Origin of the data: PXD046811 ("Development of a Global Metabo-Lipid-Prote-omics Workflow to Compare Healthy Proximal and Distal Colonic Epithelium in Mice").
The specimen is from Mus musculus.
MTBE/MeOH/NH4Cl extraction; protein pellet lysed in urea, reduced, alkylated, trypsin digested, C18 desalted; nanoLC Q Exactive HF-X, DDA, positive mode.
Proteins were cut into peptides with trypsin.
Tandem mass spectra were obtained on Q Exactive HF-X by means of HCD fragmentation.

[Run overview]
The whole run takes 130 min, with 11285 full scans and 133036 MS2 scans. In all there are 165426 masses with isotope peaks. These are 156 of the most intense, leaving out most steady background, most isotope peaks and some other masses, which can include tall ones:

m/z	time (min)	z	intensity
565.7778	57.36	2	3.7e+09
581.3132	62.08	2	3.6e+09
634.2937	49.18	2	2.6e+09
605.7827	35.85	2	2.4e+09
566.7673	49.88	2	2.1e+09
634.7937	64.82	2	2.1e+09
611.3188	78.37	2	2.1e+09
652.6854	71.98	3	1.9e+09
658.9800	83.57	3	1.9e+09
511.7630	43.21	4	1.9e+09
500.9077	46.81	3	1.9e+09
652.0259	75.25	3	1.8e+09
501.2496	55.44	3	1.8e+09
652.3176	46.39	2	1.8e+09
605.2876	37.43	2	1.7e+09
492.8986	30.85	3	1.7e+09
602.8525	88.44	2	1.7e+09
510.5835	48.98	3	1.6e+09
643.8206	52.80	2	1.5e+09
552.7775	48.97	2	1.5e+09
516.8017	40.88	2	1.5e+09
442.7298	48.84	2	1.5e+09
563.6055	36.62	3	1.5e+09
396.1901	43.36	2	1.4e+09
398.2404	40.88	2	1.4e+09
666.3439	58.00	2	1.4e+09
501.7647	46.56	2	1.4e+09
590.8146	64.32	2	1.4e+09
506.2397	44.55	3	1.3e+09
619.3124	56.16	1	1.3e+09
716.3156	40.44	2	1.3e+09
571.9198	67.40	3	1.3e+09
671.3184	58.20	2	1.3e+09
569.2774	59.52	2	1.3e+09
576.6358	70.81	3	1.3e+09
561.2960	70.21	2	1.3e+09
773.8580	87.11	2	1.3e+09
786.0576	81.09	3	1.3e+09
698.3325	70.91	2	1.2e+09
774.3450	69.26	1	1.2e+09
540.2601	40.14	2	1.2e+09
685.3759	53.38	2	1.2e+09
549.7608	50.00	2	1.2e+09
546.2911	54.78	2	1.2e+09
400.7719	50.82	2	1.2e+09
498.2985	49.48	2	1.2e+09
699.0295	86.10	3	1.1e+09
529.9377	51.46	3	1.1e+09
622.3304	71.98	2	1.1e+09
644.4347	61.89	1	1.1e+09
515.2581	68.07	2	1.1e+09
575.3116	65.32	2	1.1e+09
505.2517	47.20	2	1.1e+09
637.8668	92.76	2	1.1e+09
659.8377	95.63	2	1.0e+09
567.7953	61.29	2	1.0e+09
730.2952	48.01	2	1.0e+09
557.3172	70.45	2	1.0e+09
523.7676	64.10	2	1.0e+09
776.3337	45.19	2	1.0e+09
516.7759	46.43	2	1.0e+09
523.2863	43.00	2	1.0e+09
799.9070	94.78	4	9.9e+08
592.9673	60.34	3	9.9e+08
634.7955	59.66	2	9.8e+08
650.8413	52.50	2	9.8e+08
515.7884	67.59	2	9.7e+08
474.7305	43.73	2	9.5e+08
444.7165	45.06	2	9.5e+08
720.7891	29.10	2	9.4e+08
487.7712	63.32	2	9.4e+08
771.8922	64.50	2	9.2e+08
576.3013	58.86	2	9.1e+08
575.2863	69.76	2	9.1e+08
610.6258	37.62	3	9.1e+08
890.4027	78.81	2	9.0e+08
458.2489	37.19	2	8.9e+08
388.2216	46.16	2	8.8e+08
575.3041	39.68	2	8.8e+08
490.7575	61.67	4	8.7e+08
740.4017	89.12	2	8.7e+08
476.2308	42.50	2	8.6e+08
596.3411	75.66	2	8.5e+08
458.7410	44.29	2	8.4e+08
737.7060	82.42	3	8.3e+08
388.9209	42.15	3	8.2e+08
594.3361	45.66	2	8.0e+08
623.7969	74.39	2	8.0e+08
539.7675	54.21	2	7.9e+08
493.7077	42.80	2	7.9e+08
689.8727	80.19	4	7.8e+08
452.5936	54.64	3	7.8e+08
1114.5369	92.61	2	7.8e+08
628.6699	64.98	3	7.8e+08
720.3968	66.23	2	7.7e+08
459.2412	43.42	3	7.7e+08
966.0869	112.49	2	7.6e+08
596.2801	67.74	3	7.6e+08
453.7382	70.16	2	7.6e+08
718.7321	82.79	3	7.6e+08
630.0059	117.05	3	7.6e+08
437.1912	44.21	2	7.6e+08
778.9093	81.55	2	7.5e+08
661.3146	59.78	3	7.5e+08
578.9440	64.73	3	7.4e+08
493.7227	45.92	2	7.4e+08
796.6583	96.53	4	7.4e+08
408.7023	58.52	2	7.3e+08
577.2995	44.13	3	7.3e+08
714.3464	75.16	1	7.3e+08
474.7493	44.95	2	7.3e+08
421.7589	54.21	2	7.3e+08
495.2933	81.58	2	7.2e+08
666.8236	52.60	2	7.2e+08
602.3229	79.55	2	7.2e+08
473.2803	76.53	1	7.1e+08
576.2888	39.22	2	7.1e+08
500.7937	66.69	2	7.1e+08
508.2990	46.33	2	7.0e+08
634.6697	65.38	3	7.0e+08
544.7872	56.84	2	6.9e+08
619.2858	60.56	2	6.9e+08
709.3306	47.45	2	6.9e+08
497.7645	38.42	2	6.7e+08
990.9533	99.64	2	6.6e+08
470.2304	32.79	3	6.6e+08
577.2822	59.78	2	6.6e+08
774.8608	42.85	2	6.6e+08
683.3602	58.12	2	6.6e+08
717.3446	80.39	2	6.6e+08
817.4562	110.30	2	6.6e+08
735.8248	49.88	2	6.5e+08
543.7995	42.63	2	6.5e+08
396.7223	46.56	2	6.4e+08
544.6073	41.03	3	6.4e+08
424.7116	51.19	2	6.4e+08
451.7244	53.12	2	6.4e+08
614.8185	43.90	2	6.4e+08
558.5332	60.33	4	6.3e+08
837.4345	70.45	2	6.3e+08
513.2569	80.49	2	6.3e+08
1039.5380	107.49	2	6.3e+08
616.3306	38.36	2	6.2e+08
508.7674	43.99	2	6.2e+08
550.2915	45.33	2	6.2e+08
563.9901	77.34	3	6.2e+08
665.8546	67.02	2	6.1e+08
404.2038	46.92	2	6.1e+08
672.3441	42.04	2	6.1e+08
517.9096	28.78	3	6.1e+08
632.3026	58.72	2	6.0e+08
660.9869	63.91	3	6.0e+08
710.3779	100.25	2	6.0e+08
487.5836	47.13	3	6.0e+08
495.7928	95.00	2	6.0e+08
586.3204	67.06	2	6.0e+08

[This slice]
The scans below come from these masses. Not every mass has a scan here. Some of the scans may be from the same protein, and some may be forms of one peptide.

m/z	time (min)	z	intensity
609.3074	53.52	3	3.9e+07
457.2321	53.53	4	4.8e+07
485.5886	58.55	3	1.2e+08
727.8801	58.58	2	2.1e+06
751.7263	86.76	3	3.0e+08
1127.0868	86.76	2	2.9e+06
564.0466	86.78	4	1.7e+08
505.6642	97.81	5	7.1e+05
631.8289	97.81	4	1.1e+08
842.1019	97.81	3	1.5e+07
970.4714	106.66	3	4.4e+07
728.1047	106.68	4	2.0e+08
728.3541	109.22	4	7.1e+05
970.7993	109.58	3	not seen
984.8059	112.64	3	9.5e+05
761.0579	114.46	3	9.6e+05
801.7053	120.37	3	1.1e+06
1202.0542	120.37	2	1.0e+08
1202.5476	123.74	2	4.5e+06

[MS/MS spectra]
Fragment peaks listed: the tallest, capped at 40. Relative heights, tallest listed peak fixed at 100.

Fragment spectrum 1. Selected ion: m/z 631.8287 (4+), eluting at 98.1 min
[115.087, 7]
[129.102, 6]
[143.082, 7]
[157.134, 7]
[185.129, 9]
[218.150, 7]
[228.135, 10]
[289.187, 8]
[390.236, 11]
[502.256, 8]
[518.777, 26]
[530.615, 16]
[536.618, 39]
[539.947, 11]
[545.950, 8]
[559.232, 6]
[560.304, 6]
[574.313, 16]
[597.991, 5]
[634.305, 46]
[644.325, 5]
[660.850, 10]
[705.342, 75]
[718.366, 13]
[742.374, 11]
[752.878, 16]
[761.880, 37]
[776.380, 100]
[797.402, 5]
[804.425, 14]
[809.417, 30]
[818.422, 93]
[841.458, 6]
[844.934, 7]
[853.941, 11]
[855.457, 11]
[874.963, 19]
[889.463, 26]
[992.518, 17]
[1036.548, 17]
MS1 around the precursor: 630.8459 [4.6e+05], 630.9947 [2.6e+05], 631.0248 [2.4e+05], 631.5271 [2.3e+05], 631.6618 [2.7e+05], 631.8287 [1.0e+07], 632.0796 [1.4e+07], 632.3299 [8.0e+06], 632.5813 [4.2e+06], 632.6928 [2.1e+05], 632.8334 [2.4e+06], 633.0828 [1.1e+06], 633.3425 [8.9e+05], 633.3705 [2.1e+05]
Plausible peptides:
#1 DRVLEELHKAEDSLLAADETAAK (prob. 99%)
Protein: Tropomyosin 1, alpha (Tpm1, F8WID5)
Annotation: 115.087 is int(AA-CO), 129.102 is y1-H2O, 143.082 is int(AA), 157.134 is int(LA-CO), 185.129 is int(LA), 218.150 is y2, 289.187 is y3, 390.236 is y4, 502.256 is y5-NH3, 545.950 is b14(3+), 634.305 is y6, 660.850 is b11(2+), 705.342 is y7, 718.366 is b12(2+), 742.374 is b6, 752.878 is b13-H2O(2+), 761.880 is b13(2+), 776.380 is y8, 809.417 is b14-H2O(2+), 818.422 is b14(2+), 855.457 is b7, 874.963 is b15(2+), 889.463 is y9, 992.518 is b8

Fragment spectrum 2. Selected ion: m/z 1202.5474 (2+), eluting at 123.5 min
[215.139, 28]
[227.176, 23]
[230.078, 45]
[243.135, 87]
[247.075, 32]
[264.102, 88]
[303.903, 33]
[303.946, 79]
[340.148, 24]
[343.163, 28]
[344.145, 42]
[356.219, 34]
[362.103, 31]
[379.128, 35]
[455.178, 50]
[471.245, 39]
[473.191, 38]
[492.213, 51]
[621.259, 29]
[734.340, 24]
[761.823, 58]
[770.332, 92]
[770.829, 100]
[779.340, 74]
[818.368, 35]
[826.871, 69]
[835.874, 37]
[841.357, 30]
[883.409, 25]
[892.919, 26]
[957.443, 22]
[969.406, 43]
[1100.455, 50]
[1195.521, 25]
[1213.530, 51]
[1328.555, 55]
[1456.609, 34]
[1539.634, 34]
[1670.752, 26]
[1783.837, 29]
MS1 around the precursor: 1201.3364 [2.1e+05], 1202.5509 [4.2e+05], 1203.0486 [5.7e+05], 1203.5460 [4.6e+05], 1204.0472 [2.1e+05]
Plausible peptides:
#1 EENLSMHQMLDQTLLELN(+0.98)NM (prob. 95%)
Protein: Tropomyosin 1, alpha (Tpm1, F8WID5)
Annotation: 215.139 is int(TL), 227.176 is int(LL), 230.078 is int(N(+0.98)N), 243.135 is int(LE), 247.075 is y2-NH3, 264.102 is y2, 343.163 is int(LN(+0.98)N), 356.219 is int(LLE), 362.103 is y3-NH3, 379.128 is y3, 471.245 is int(LELN(+0.98)), 492.213 is y4, 621.259 is y5, 734.340 is y6, 770.332 is b13-H2O(2+), 770.829 is b13-NH3(2+), 779.340 is b13(2+), 826.871 is b14-H2O(2+), 835.874 is b14(2+), 841.357 is b7, 883.409 is b15-H2O(2+), 969.406 is b8, 1100.455 is b9, 1195.521 is b10-H2O, 1213.530 is b10, 1328.555 is b11, 1456.609 is b12, 1539.634 is b13-H2O, 1670.752 is b14, 1783.837 is b15

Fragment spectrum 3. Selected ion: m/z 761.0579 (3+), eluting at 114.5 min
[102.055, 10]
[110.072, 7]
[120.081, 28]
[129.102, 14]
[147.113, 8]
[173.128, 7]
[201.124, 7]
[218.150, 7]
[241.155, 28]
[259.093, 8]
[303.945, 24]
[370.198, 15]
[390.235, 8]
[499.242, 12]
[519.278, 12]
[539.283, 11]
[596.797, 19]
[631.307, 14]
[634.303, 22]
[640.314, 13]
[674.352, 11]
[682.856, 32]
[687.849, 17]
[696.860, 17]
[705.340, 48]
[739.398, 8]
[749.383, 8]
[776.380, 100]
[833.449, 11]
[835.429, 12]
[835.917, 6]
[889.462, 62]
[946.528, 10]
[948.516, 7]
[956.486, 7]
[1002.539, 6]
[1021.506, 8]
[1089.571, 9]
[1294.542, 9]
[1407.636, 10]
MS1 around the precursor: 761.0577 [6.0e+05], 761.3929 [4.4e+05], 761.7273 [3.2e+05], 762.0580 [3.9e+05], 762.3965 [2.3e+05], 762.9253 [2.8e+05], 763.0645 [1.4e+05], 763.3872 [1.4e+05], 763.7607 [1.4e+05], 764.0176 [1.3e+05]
Relative to scan 1, the neutral mass is about 243.13 Da lighter. Shared peaks include that scan's y2, y4, y6, y7, y8 and y9. Shifted by that mass, divided by the ion's charge: scan 1's b6 to 499.242 (b4 here), b8 to 749.383 (b6 here), b11(2+) to 539.283 (b9(2+) here), b12(2+) to 596.797 (b10(2+) here), b13(2+) to 640.314 (b11(2+) here).
Plausible peptides:
#1 (+27.99)-VLEELHKAEDSLLAADETAAK (prob. 90%)
Protein: Tropomyosin 1, alpha (Tpm1, F8WID5)
Annotation: 102.055 is E immonium, 110.072 is H immonium, 129.102 is y1-H2O, 147.113 is y1, 201.124 is y2-NH3, 218.150 is y2, 241.155 is b2, 259.093 is int(EE), 370.198 is b3, 390.235 is y4, 499.242 is b4, 519.278 is y5, 539.283 is b9(2+), 596.797 is b10(2+), 631.307 is b11-H2O(2+), 634.303 is y6, 640.314 is b11(2+), 687.849 is b12-H2O(2+), 696.860 is b12(2+), 705.340 is y7, 749.383 is b6, 776.380 is y8, 835.429 is y16(2+), 889.462 is y9, 948.516 is b8, 956.486 is y18(2+), 1002.539 is y10, 1089.571 is y11

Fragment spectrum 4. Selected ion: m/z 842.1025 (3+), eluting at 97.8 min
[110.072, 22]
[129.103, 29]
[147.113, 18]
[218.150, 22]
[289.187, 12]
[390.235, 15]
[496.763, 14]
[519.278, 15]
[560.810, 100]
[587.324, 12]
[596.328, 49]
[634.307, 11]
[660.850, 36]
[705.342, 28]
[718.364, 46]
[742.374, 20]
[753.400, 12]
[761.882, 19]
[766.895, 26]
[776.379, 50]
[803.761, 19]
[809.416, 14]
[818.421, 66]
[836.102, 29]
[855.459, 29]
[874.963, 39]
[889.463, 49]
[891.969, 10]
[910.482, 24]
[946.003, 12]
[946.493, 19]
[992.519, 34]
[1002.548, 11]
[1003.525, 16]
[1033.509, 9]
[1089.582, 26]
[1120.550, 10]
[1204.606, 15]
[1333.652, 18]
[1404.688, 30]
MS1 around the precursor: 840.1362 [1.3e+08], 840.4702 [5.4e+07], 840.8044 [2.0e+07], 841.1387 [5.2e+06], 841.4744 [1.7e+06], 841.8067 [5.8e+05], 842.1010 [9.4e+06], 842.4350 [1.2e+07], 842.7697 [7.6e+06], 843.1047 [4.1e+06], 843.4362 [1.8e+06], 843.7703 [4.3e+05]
Same neutral mass as scan 1, at another charge and at about the same time. The peaks in common include scan 1's b15(2+), y2, y3, y4, y6, y7, y8 and y9.
Plausible peptides:
#1 DRVLEELHKAEDSLLAADETAAK (prob. 99%)
Protein: Tropomyosin 1, alpha (Tpm1, F8WID5)
Annotation: 110.072 is H immonium, 129.103 is y1-H2O, 147.113 is y1, 218.150 is y2, 289.187 is y3, 390.235 is y4, 496.763 is b8(2+), 519.278 is y5, 560.810 is b9(2+), 587.324 is b10-H2O(2+), 596.328 is b10(2+), 634.307 is y6, 660.850 is b11(2+), 705.342 is y7, 718.364 is b12(2+), 742.374 is b6, 761.882 is b13(2+), 766.895 is y15(2+), 776.379 is y8, 803.761 is y22(3+), 809.416 is b14-H2O(2+), 818.421 is b14(2+), 836.102 is parent-H2O(3+), 855.459 is b7, 874.963 is b15(2+), 889.463 is y9, 891.969 is y17(2+), 910.482 is b16(2+), 946.003 is b17(2+), 992.519 is b8, 1002.548 is y10, 1089.582 is y11, 1204.606 is y12, 1333.652 is y13, 1404.688 is y14

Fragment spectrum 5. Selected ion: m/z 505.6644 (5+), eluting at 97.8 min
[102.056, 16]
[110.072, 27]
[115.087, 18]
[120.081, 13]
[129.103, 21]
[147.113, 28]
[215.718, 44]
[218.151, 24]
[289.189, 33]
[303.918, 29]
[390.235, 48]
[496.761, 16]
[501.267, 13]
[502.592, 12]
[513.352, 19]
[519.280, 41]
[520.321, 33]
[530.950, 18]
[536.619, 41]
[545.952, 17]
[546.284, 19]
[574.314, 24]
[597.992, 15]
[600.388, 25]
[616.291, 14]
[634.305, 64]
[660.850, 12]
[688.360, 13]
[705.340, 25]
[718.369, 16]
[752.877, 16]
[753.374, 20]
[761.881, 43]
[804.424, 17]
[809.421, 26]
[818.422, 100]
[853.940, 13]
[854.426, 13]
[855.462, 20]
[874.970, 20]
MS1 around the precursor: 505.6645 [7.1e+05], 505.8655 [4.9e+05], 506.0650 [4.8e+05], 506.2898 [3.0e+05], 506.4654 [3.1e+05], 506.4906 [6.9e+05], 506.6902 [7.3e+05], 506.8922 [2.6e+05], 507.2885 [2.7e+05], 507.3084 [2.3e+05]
Same neutral mass as scan 4, at another charge and at about the same time. Shared peaks include that scan's b15(2+), y1, y2, y3, y4, y5, y6 and y7.
Plausible peptides:
#1 DRVLEELHKAEDSLLAADETAAK (prob. 99%)
Protein: Tropomyosin 1, alpha (Tpm1, F8WID5)
Annotation: 102.056 is E immonium, 110.072 is H immonium, 129.103 is y1-H2O, 147.113 is y1, 218.151 is y2, 289.189 is y3, 390.235 is y4, 496.761 is b8(2+), 501.267 is y5-H2O, 519.280 is y5, 545.952 is b14(3+), 546.284 is b14(3+) isotope, 616.291 is y6-H2O, 634.305 is y6, 660.850 is b11(2+), 705.340 is y7, 718.369 is b12(2+), 752.877 is b13-H2O(2+), 753.374 is b13-NH3(2+), 761.881 is b13(2+), 809.421 is b14-H2O(2+), 818.422 is b14(2+), 855.462 is b7, 874.970 is b15(2+)

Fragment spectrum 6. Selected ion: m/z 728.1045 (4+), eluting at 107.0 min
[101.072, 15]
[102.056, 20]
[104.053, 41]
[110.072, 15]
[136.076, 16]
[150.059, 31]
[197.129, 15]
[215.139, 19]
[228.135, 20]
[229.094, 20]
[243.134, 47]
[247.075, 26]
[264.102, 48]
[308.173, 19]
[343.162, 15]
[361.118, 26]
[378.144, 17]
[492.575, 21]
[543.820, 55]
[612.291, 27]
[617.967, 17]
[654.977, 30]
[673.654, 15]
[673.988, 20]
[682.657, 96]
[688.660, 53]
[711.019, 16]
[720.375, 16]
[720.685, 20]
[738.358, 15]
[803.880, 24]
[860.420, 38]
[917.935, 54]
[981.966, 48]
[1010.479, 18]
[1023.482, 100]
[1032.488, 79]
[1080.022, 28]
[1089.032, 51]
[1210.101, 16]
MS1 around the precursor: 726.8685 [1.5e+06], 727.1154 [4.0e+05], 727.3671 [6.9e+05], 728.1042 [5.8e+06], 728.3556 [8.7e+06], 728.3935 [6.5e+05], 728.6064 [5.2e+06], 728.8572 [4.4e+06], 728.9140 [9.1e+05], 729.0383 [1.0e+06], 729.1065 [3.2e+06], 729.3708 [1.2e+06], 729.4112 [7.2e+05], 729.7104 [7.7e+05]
Plausible peptides:
#1 VAHAKEENLSMHQMLDQTLLELNNM (prob. 99%)
Protein: Tropomyosin 1, alpha (Tpm1, F8WID5)
Annotation: 101.072 is Q immonium, 102.056 is E immonium, 104.053 is M immonium, 110.072 is H immonium, 150.059 is y1, 197.129 is int(TL-H2O), 215.139 is int(TL), 228.135 is int(NL), 229.094 is int(NN), 243.134 is int(LE), 247.075 is y2-NH3, 264.102 is y2, 308.173 is b3, 361.118 is y3-NH3, 378.144 is y3, 492.575 is b13(3+), 612.291 is b16(3+), 654.977 is b17(3+), 688.660 is b18(3+), 738.358 is b13(2+), 803.880 is b14(2+), 860.420 is b15(2+), 917.935 is b16(2+), 981.966 is b17(2+), 1023.482 is b18-H2O(2+), 1032.488 is b18(2+), 1080.022 is b19-H2O(2+), 1089.032 is b19(2+), 1210.101 is b21(2+)

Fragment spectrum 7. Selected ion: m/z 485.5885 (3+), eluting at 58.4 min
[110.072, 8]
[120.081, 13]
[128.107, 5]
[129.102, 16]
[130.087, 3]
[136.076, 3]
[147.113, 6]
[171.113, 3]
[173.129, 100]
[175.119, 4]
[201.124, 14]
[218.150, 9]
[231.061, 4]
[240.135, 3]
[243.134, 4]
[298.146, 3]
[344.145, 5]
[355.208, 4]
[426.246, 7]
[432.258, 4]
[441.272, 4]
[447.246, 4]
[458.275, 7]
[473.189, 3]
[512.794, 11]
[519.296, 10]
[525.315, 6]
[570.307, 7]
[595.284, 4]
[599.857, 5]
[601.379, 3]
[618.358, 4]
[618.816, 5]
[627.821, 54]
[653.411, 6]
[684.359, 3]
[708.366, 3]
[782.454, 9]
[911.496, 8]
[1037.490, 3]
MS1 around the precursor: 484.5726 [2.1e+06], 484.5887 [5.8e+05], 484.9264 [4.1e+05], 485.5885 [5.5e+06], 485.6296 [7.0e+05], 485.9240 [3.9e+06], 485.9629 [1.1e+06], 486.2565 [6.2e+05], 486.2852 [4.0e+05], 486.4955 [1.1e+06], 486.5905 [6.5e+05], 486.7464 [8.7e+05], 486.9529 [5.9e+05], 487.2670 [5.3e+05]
Plausible peptides:
#1 SIDDLEEKVAHAK (prob. 99%)
Protein: Tropomyosin 1, alpha (Tpm1, F8WID5)
Annotation: 110.072 is H immonium, 129.102 is y1-H2O, 130.087 is y1-NH3, 147.113 is y1, 171.113 is int(VA), 173.129 is a2, 201.124 is b2, 218.150 is y2, 231.061 is int(DD), 243.134 is int(LE), 344.145 is int(IDD), 355.208 is y3, 426.246 is y4, 447.246 is y8-H2O(2+), 473.189 is int(DDLE), 512.794 is y9(2+), 525.315 is y5, 570.307 is y10(2+), 618.816 is y11-H2O(2+), 627.821 is y11(2+), 653.411 is y6, 684.359 is y12(2+), 782.454 is y7, 911.496 is y8

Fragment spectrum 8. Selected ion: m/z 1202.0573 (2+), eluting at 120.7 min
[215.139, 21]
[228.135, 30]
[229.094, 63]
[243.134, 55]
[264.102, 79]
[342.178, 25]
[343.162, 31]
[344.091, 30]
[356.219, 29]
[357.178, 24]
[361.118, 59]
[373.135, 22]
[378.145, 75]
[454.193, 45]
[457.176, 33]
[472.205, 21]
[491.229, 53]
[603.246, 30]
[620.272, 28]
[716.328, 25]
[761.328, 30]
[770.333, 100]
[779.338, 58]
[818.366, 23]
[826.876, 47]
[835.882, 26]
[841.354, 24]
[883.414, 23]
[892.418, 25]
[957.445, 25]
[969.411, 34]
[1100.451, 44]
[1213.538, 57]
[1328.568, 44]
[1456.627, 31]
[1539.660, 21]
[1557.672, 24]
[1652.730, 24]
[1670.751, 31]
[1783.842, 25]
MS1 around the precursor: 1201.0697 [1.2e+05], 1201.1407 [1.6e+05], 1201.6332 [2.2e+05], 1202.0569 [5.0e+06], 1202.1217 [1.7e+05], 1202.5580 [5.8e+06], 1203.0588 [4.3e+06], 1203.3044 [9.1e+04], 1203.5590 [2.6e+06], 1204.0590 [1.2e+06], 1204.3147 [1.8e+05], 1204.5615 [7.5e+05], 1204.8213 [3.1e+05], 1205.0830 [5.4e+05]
Compared with scan 2, the neutral mass is about 0.98 Da lighter. The peaks in common include that scan's b10, b11, b12, b13(2+), b14, b14(2+), b15 and y2. Moved by the same mass: that scan's y3 to 378.145, y4 to 491.229, y5 to 620.272.
Plausible peptides:
#1 EENLSMHQMLDQTLLELNNM (prob. 99%)
Protein: Tropomyosin 1, alpha (Tpm1, F8WID5)
Annotation: 215.139 is int(TL), 228.135 is int(NL), 229.094 is int(NN), 243.134 is int(LE), 264.102 is y2, 342.178 is int(LNN), 356.219 is int(LLE), 357.178 is int(ENL), 361.118 is y3-NH3, 373.135 is b3, 378.145 is y3, 491.229 is y4, 603.246 is y5-NH3, 620.272 is y5, 716.328 is y6-NH3, 770.333 is b13-H2O(2+), 779.338 is b13(2+), 826.876 is b14-H2O(2+), 835.882 is b14(2+), 841.354 is b7, 883.414 is b15-H2O(2+), 892.418 is b15(2+), 969.411 is b8, 1100.451 is b9, 1213.538 is b10, 1328.568 is b11, 1456.627 is b12, 1539.660 is b13-H2O, 1557.672 is b13, 1652.730 is b14-H2O, 1670.751 is b14, 1783.842 is b15

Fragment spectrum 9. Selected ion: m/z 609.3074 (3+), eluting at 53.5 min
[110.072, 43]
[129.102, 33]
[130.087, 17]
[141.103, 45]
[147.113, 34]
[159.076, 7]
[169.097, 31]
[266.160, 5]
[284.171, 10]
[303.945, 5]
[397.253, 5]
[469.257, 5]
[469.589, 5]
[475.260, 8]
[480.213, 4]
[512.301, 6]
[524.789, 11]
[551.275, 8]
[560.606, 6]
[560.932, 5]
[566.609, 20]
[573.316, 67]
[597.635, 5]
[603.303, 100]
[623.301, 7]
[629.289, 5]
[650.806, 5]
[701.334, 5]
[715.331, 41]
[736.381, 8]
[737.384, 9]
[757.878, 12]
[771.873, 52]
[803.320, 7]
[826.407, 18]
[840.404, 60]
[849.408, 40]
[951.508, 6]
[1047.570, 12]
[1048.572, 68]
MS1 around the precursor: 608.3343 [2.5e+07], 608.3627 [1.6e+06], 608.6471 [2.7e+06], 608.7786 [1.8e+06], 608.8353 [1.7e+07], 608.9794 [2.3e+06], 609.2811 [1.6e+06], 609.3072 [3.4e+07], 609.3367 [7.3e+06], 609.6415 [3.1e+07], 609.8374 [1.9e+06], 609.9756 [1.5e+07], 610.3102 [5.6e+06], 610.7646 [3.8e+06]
Plausible peptides:
#1 ASEDERDRVLEELHK (prob. 98%)
Protein: Tropomyosin 1, alpha (Tpm1, F8WID5)
Annotation: 110.072 is H immonium, 129.102 is y1-H2O, 130.087 is y1-NH3, 147.113 is y1, 159.076 is b2, 266.160 is y2-H2O, 284.171 is y2, 397.253 is y3, 480.213 is b8(2+), 512.301 is y8(2+), 603.303 is parent-H2O(3+), 650.806 is b11(2+), 715.331 is b12(2+), 771.873 is b13(2+), 803.320 is b7, 840.404 is b14(2+)

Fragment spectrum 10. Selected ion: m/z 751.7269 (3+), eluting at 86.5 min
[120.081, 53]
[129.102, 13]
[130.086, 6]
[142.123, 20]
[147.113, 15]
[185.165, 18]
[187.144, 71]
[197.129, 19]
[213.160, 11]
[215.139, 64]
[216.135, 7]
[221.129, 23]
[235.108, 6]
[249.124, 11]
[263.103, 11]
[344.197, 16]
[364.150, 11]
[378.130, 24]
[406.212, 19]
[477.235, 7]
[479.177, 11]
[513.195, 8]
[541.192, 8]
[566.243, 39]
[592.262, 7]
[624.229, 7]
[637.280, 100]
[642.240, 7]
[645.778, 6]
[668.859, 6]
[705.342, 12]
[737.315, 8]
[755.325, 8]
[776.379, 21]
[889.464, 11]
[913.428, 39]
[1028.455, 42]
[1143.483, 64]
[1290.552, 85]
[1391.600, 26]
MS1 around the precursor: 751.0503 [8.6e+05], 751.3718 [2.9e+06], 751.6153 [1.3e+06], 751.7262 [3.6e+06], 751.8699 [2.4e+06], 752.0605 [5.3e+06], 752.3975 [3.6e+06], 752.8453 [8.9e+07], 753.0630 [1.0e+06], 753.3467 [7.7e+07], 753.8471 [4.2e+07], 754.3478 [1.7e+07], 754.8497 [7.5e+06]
Against scan 3, this peptide measures about 27.99 Da lighter. Recurring here: scan 3's y1, y7, y8 and y9. Moved by the same mass: that scan's b2 to 213.160.
Plausible peptides:
#1 VLEELHKAEDSLLAADETAAK (prob. 90%)
Protein: Tropomyosin 1, alpha (Tpm1, F8WID5)
Annotation: 129.102 is y1-H2O, 130.086 is y1-NH3, 147.113 is y1, 185.165 is a2, 213.160 is b2, 705.342 is y7, 776.379 is y8, 889.464 is y9

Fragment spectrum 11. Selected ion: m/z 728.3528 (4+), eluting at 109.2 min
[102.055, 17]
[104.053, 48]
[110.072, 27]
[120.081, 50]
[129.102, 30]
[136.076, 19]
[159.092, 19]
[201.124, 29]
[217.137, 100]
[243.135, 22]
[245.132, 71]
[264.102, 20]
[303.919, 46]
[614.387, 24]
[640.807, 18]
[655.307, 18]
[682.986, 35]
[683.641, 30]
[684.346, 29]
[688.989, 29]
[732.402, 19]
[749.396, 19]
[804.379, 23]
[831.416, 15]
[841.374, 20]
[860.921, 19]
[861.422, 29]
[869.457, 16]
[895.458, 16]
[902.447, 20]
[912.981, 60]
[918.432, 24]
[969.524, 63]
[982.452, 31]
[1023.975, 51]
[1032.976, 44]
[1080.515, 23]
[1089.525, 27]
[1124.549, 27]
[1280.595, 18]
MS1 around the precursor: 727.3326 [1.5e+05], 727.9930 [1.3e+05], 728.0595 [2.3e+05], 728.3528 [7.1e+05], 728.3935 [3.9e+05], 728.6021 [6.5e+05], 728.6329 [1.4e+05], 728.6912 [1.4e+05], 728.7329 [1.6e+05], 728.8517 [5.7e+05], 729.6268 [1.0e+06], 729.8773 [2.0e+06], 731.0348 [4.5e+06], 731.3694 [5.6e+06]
Compared with scan 6, this peptide measures about 0.99 Da heavier. Recurring here: that scan's y2. Moved by the same mass, divided by the ion's charge: scan 6's b14(2+) to 804.379, b15(2+) to 860.921, b16(2+) to 918.432, b17(2+) to 982.452, b17(3+) to 655.307.
Plausible peptides:
#1 VAHAKEEN(+0.98)LSMHQMLDQTLLELNNM (prob. 60%)
#2 VAHAKEENLSMHQ(+0.98)MLDQTLLELNNM (prob. 10%)
#3 something else (prob. 30%)
Positional isomers that this scan does not fully resolve.
Protein: Tropomyosin 1, alpha (Tpm1, F8WID5), if the peptide is right
Annotation, taking the likeliest candidate: 102.055 is E immonium, 104.053 is M immonium, 110.072 is H immonium, 264.102 is y2, 655.307 is b17(3+), 688.989 is b18(3+), 804.379 is b14(2+), 860.921 is b15(2+), 861.422 is b15(2+) isotope, 918.432 is b16(2+), 982.452 is b17(2+), 1023.975 is b18-H2O(2+), 1032.976 is b18(2+), 1080.515 is b10, 1089.525 is b19(2+)

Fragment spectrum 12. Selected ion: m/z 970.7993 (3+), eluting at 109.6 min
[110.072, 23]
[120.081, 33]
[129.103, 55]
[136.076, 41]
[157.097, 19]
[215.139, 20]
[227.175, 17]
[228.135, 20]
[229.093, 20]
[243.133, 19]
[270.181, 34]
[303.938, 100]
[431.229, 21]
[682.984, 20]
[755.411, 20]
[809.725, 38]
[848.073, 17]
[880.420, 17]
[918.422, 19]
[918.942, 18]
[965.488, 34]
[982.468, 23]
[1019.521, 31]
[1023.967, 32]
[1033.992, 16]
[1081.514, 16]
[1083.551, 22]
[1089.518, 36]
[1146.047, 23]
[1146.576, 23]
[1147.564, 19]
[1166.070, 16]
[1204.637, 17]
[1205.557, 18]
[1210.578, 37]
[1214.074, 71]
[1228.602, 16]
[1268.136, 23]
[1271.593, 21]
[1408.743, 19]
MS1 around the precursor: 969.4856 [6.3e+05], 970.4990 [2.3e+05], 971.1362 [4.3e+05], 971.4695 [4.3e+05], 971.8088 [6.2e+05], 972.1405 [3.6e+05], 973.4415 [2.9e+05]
Relative to scan 6, the neutral mass is about 0.99 Da heavier. Moved by the same mass, divided by the ion's charge: that scan's b16(2+) to 918.422, b17(2+) to 982.468, b19(2+) to 1089.518, b21(2+) to 1210.578.
Plausible peptides:
#1 VAHAKEEN(+0.98)LSMHQMLDQTLLELNNM (prob. 65%)
#2 something else (prob. 35%)
Protein: Tropomyosin 1, alpha (Tpm1, F8WID5), if the peptide is right
Annotation: 110.072 is H immonium, 880.420 is b8, 918.422 is b16(2+), 982.468 is b17(2+), 1023.967 is b18-H2O(2+), 1089.518 is b19(2+), 1146.047 is b20(2+), 1210.578 is b21(2+)

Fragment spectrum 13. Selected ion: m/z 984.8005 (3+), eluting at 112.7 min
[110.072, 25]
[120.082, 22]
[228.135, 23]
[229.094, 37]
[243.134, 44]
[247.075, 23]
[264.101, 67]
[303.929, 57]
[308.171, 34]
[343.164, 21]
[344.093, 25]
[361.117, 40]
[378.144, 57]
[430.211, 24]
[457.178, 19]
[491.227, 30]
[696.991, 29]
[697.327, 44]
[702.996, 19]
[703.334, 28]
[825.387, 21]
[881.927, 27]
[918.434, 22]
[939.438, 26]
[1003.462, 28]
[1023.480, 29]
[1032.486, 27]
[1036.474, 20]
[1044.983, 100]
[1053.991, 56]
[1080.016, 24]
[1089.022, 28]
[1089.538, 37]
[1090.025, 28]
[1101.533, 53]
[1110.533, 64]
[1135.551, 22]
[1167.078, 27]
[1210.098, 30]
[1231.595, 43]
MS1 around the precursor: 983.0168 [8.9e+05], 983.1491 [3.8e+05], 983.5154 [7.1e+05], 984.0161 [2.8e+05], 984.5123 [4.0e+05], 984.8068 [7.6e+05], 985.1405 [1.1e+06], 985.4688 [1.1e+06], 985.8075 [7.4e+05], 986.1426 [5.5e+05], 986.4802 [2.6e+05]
Plausible peptides:
#1 VAHAK(+43.01)EENLSMHQMLDQTLLELNNM (prob. 35%)
#2 something else (prob. 65%)
Protein: Tropomyosin 1, alpha (Tpm1, F8WID5), if the peptide is right
Annotation: 110.072 is H immonium, 228.135 is int(NL), 229.094 is int(NN), 243.134 is int(LE), 247.075 is y2-NH3, 264.101 is y2, 308.171 is b3, 361.117 is y3-NH3, 378.144 is y3, 491.227 is y4, 825.387 is b14(2+), 881.927 is b15(2+), 939.438 is b16(2+), 1003.462 is b17(2+), 1044.983 is b18-H2O(2+), 1053.991 is b18(2+), 1101.533 is b19-H2O(2+), 1110.533 is b19(2+), 1167.078 is b20(2+), 1231.595 is b21(2+)

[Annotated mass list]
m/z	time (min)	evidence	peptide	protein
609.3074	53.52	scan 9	ASEDERDRVLEELHK	Tpm1
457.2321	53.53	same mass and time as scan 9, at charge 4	ASEDERDRVLEELHK	Tpm1
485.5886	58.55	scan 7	SIDDLEEKVAHAK	Tpm1
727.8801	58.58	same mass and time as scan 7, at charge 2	SIDDLEEKVAHAK	Tpm1
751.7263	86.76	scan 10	VLEELHKAEDSLLAADETAAK	Tpm1
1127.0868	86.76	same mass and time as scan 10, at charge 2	VLEELHKAEDSLLAADETAAK	Tpm1
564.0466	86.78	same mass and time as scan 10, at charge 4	VLEELHKAEDSLLAADETAAK	Tpm1
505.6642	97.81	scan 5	DRVLEELHKAEDSLLAADETAAK	Tpm1
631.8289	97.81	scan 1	DRVLEELHKAEDSLLAADETAAK	Tpm1
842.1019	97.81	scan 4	DRVLEELHKAEDSLLAADETAAK	Tpm1
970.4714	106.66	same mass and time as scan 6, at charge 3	VAHAKEENLSMHQMLDQTLLELNNM	Tpm1
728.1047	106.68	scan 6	VAHAKEENLSMHQMLDQTLLELNNM	Tpm1
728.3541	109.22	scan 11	VAHAKEEN(+0.98)LSMHQMLDQTLLELNNM (uncertain)	Tpm1, if the peptide is right
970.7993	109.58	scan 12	VAHAKEEN(+0.98)LSMHQMLDQTLLELNNM (uncertain)	Tpm1, if the peptide is right
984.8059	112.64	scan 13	VAHAK(+43.01)EENLSMHQMLDQTLLELNNM (only a guess)	Tpm1, if the peptide is right
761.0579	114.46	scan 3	(+27.99)-VLEELHKAEDSLLAADETAAK	Tpm1
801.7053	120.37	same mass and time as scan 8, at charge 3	EENLSMHQMLDQTLLELNNM	Tpm1
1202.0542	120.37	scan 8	EENLSMHQMLDQTLLELNNM	Tpm1
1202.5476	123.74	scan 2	EENLSMHQMLDQTLLELN(+0.98)NM	Tpm1

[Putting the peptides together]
- Scans 1, 2, 3, 4, 5, 6, 7, 8, 9 and 10: 6 peptides of Tropomyosin 1, alpha (Tpm1, F8WID5). These scans cover residues 52-80 and 294-326 of its 326 residues. Scans 11, 12 and 13 may belong here too.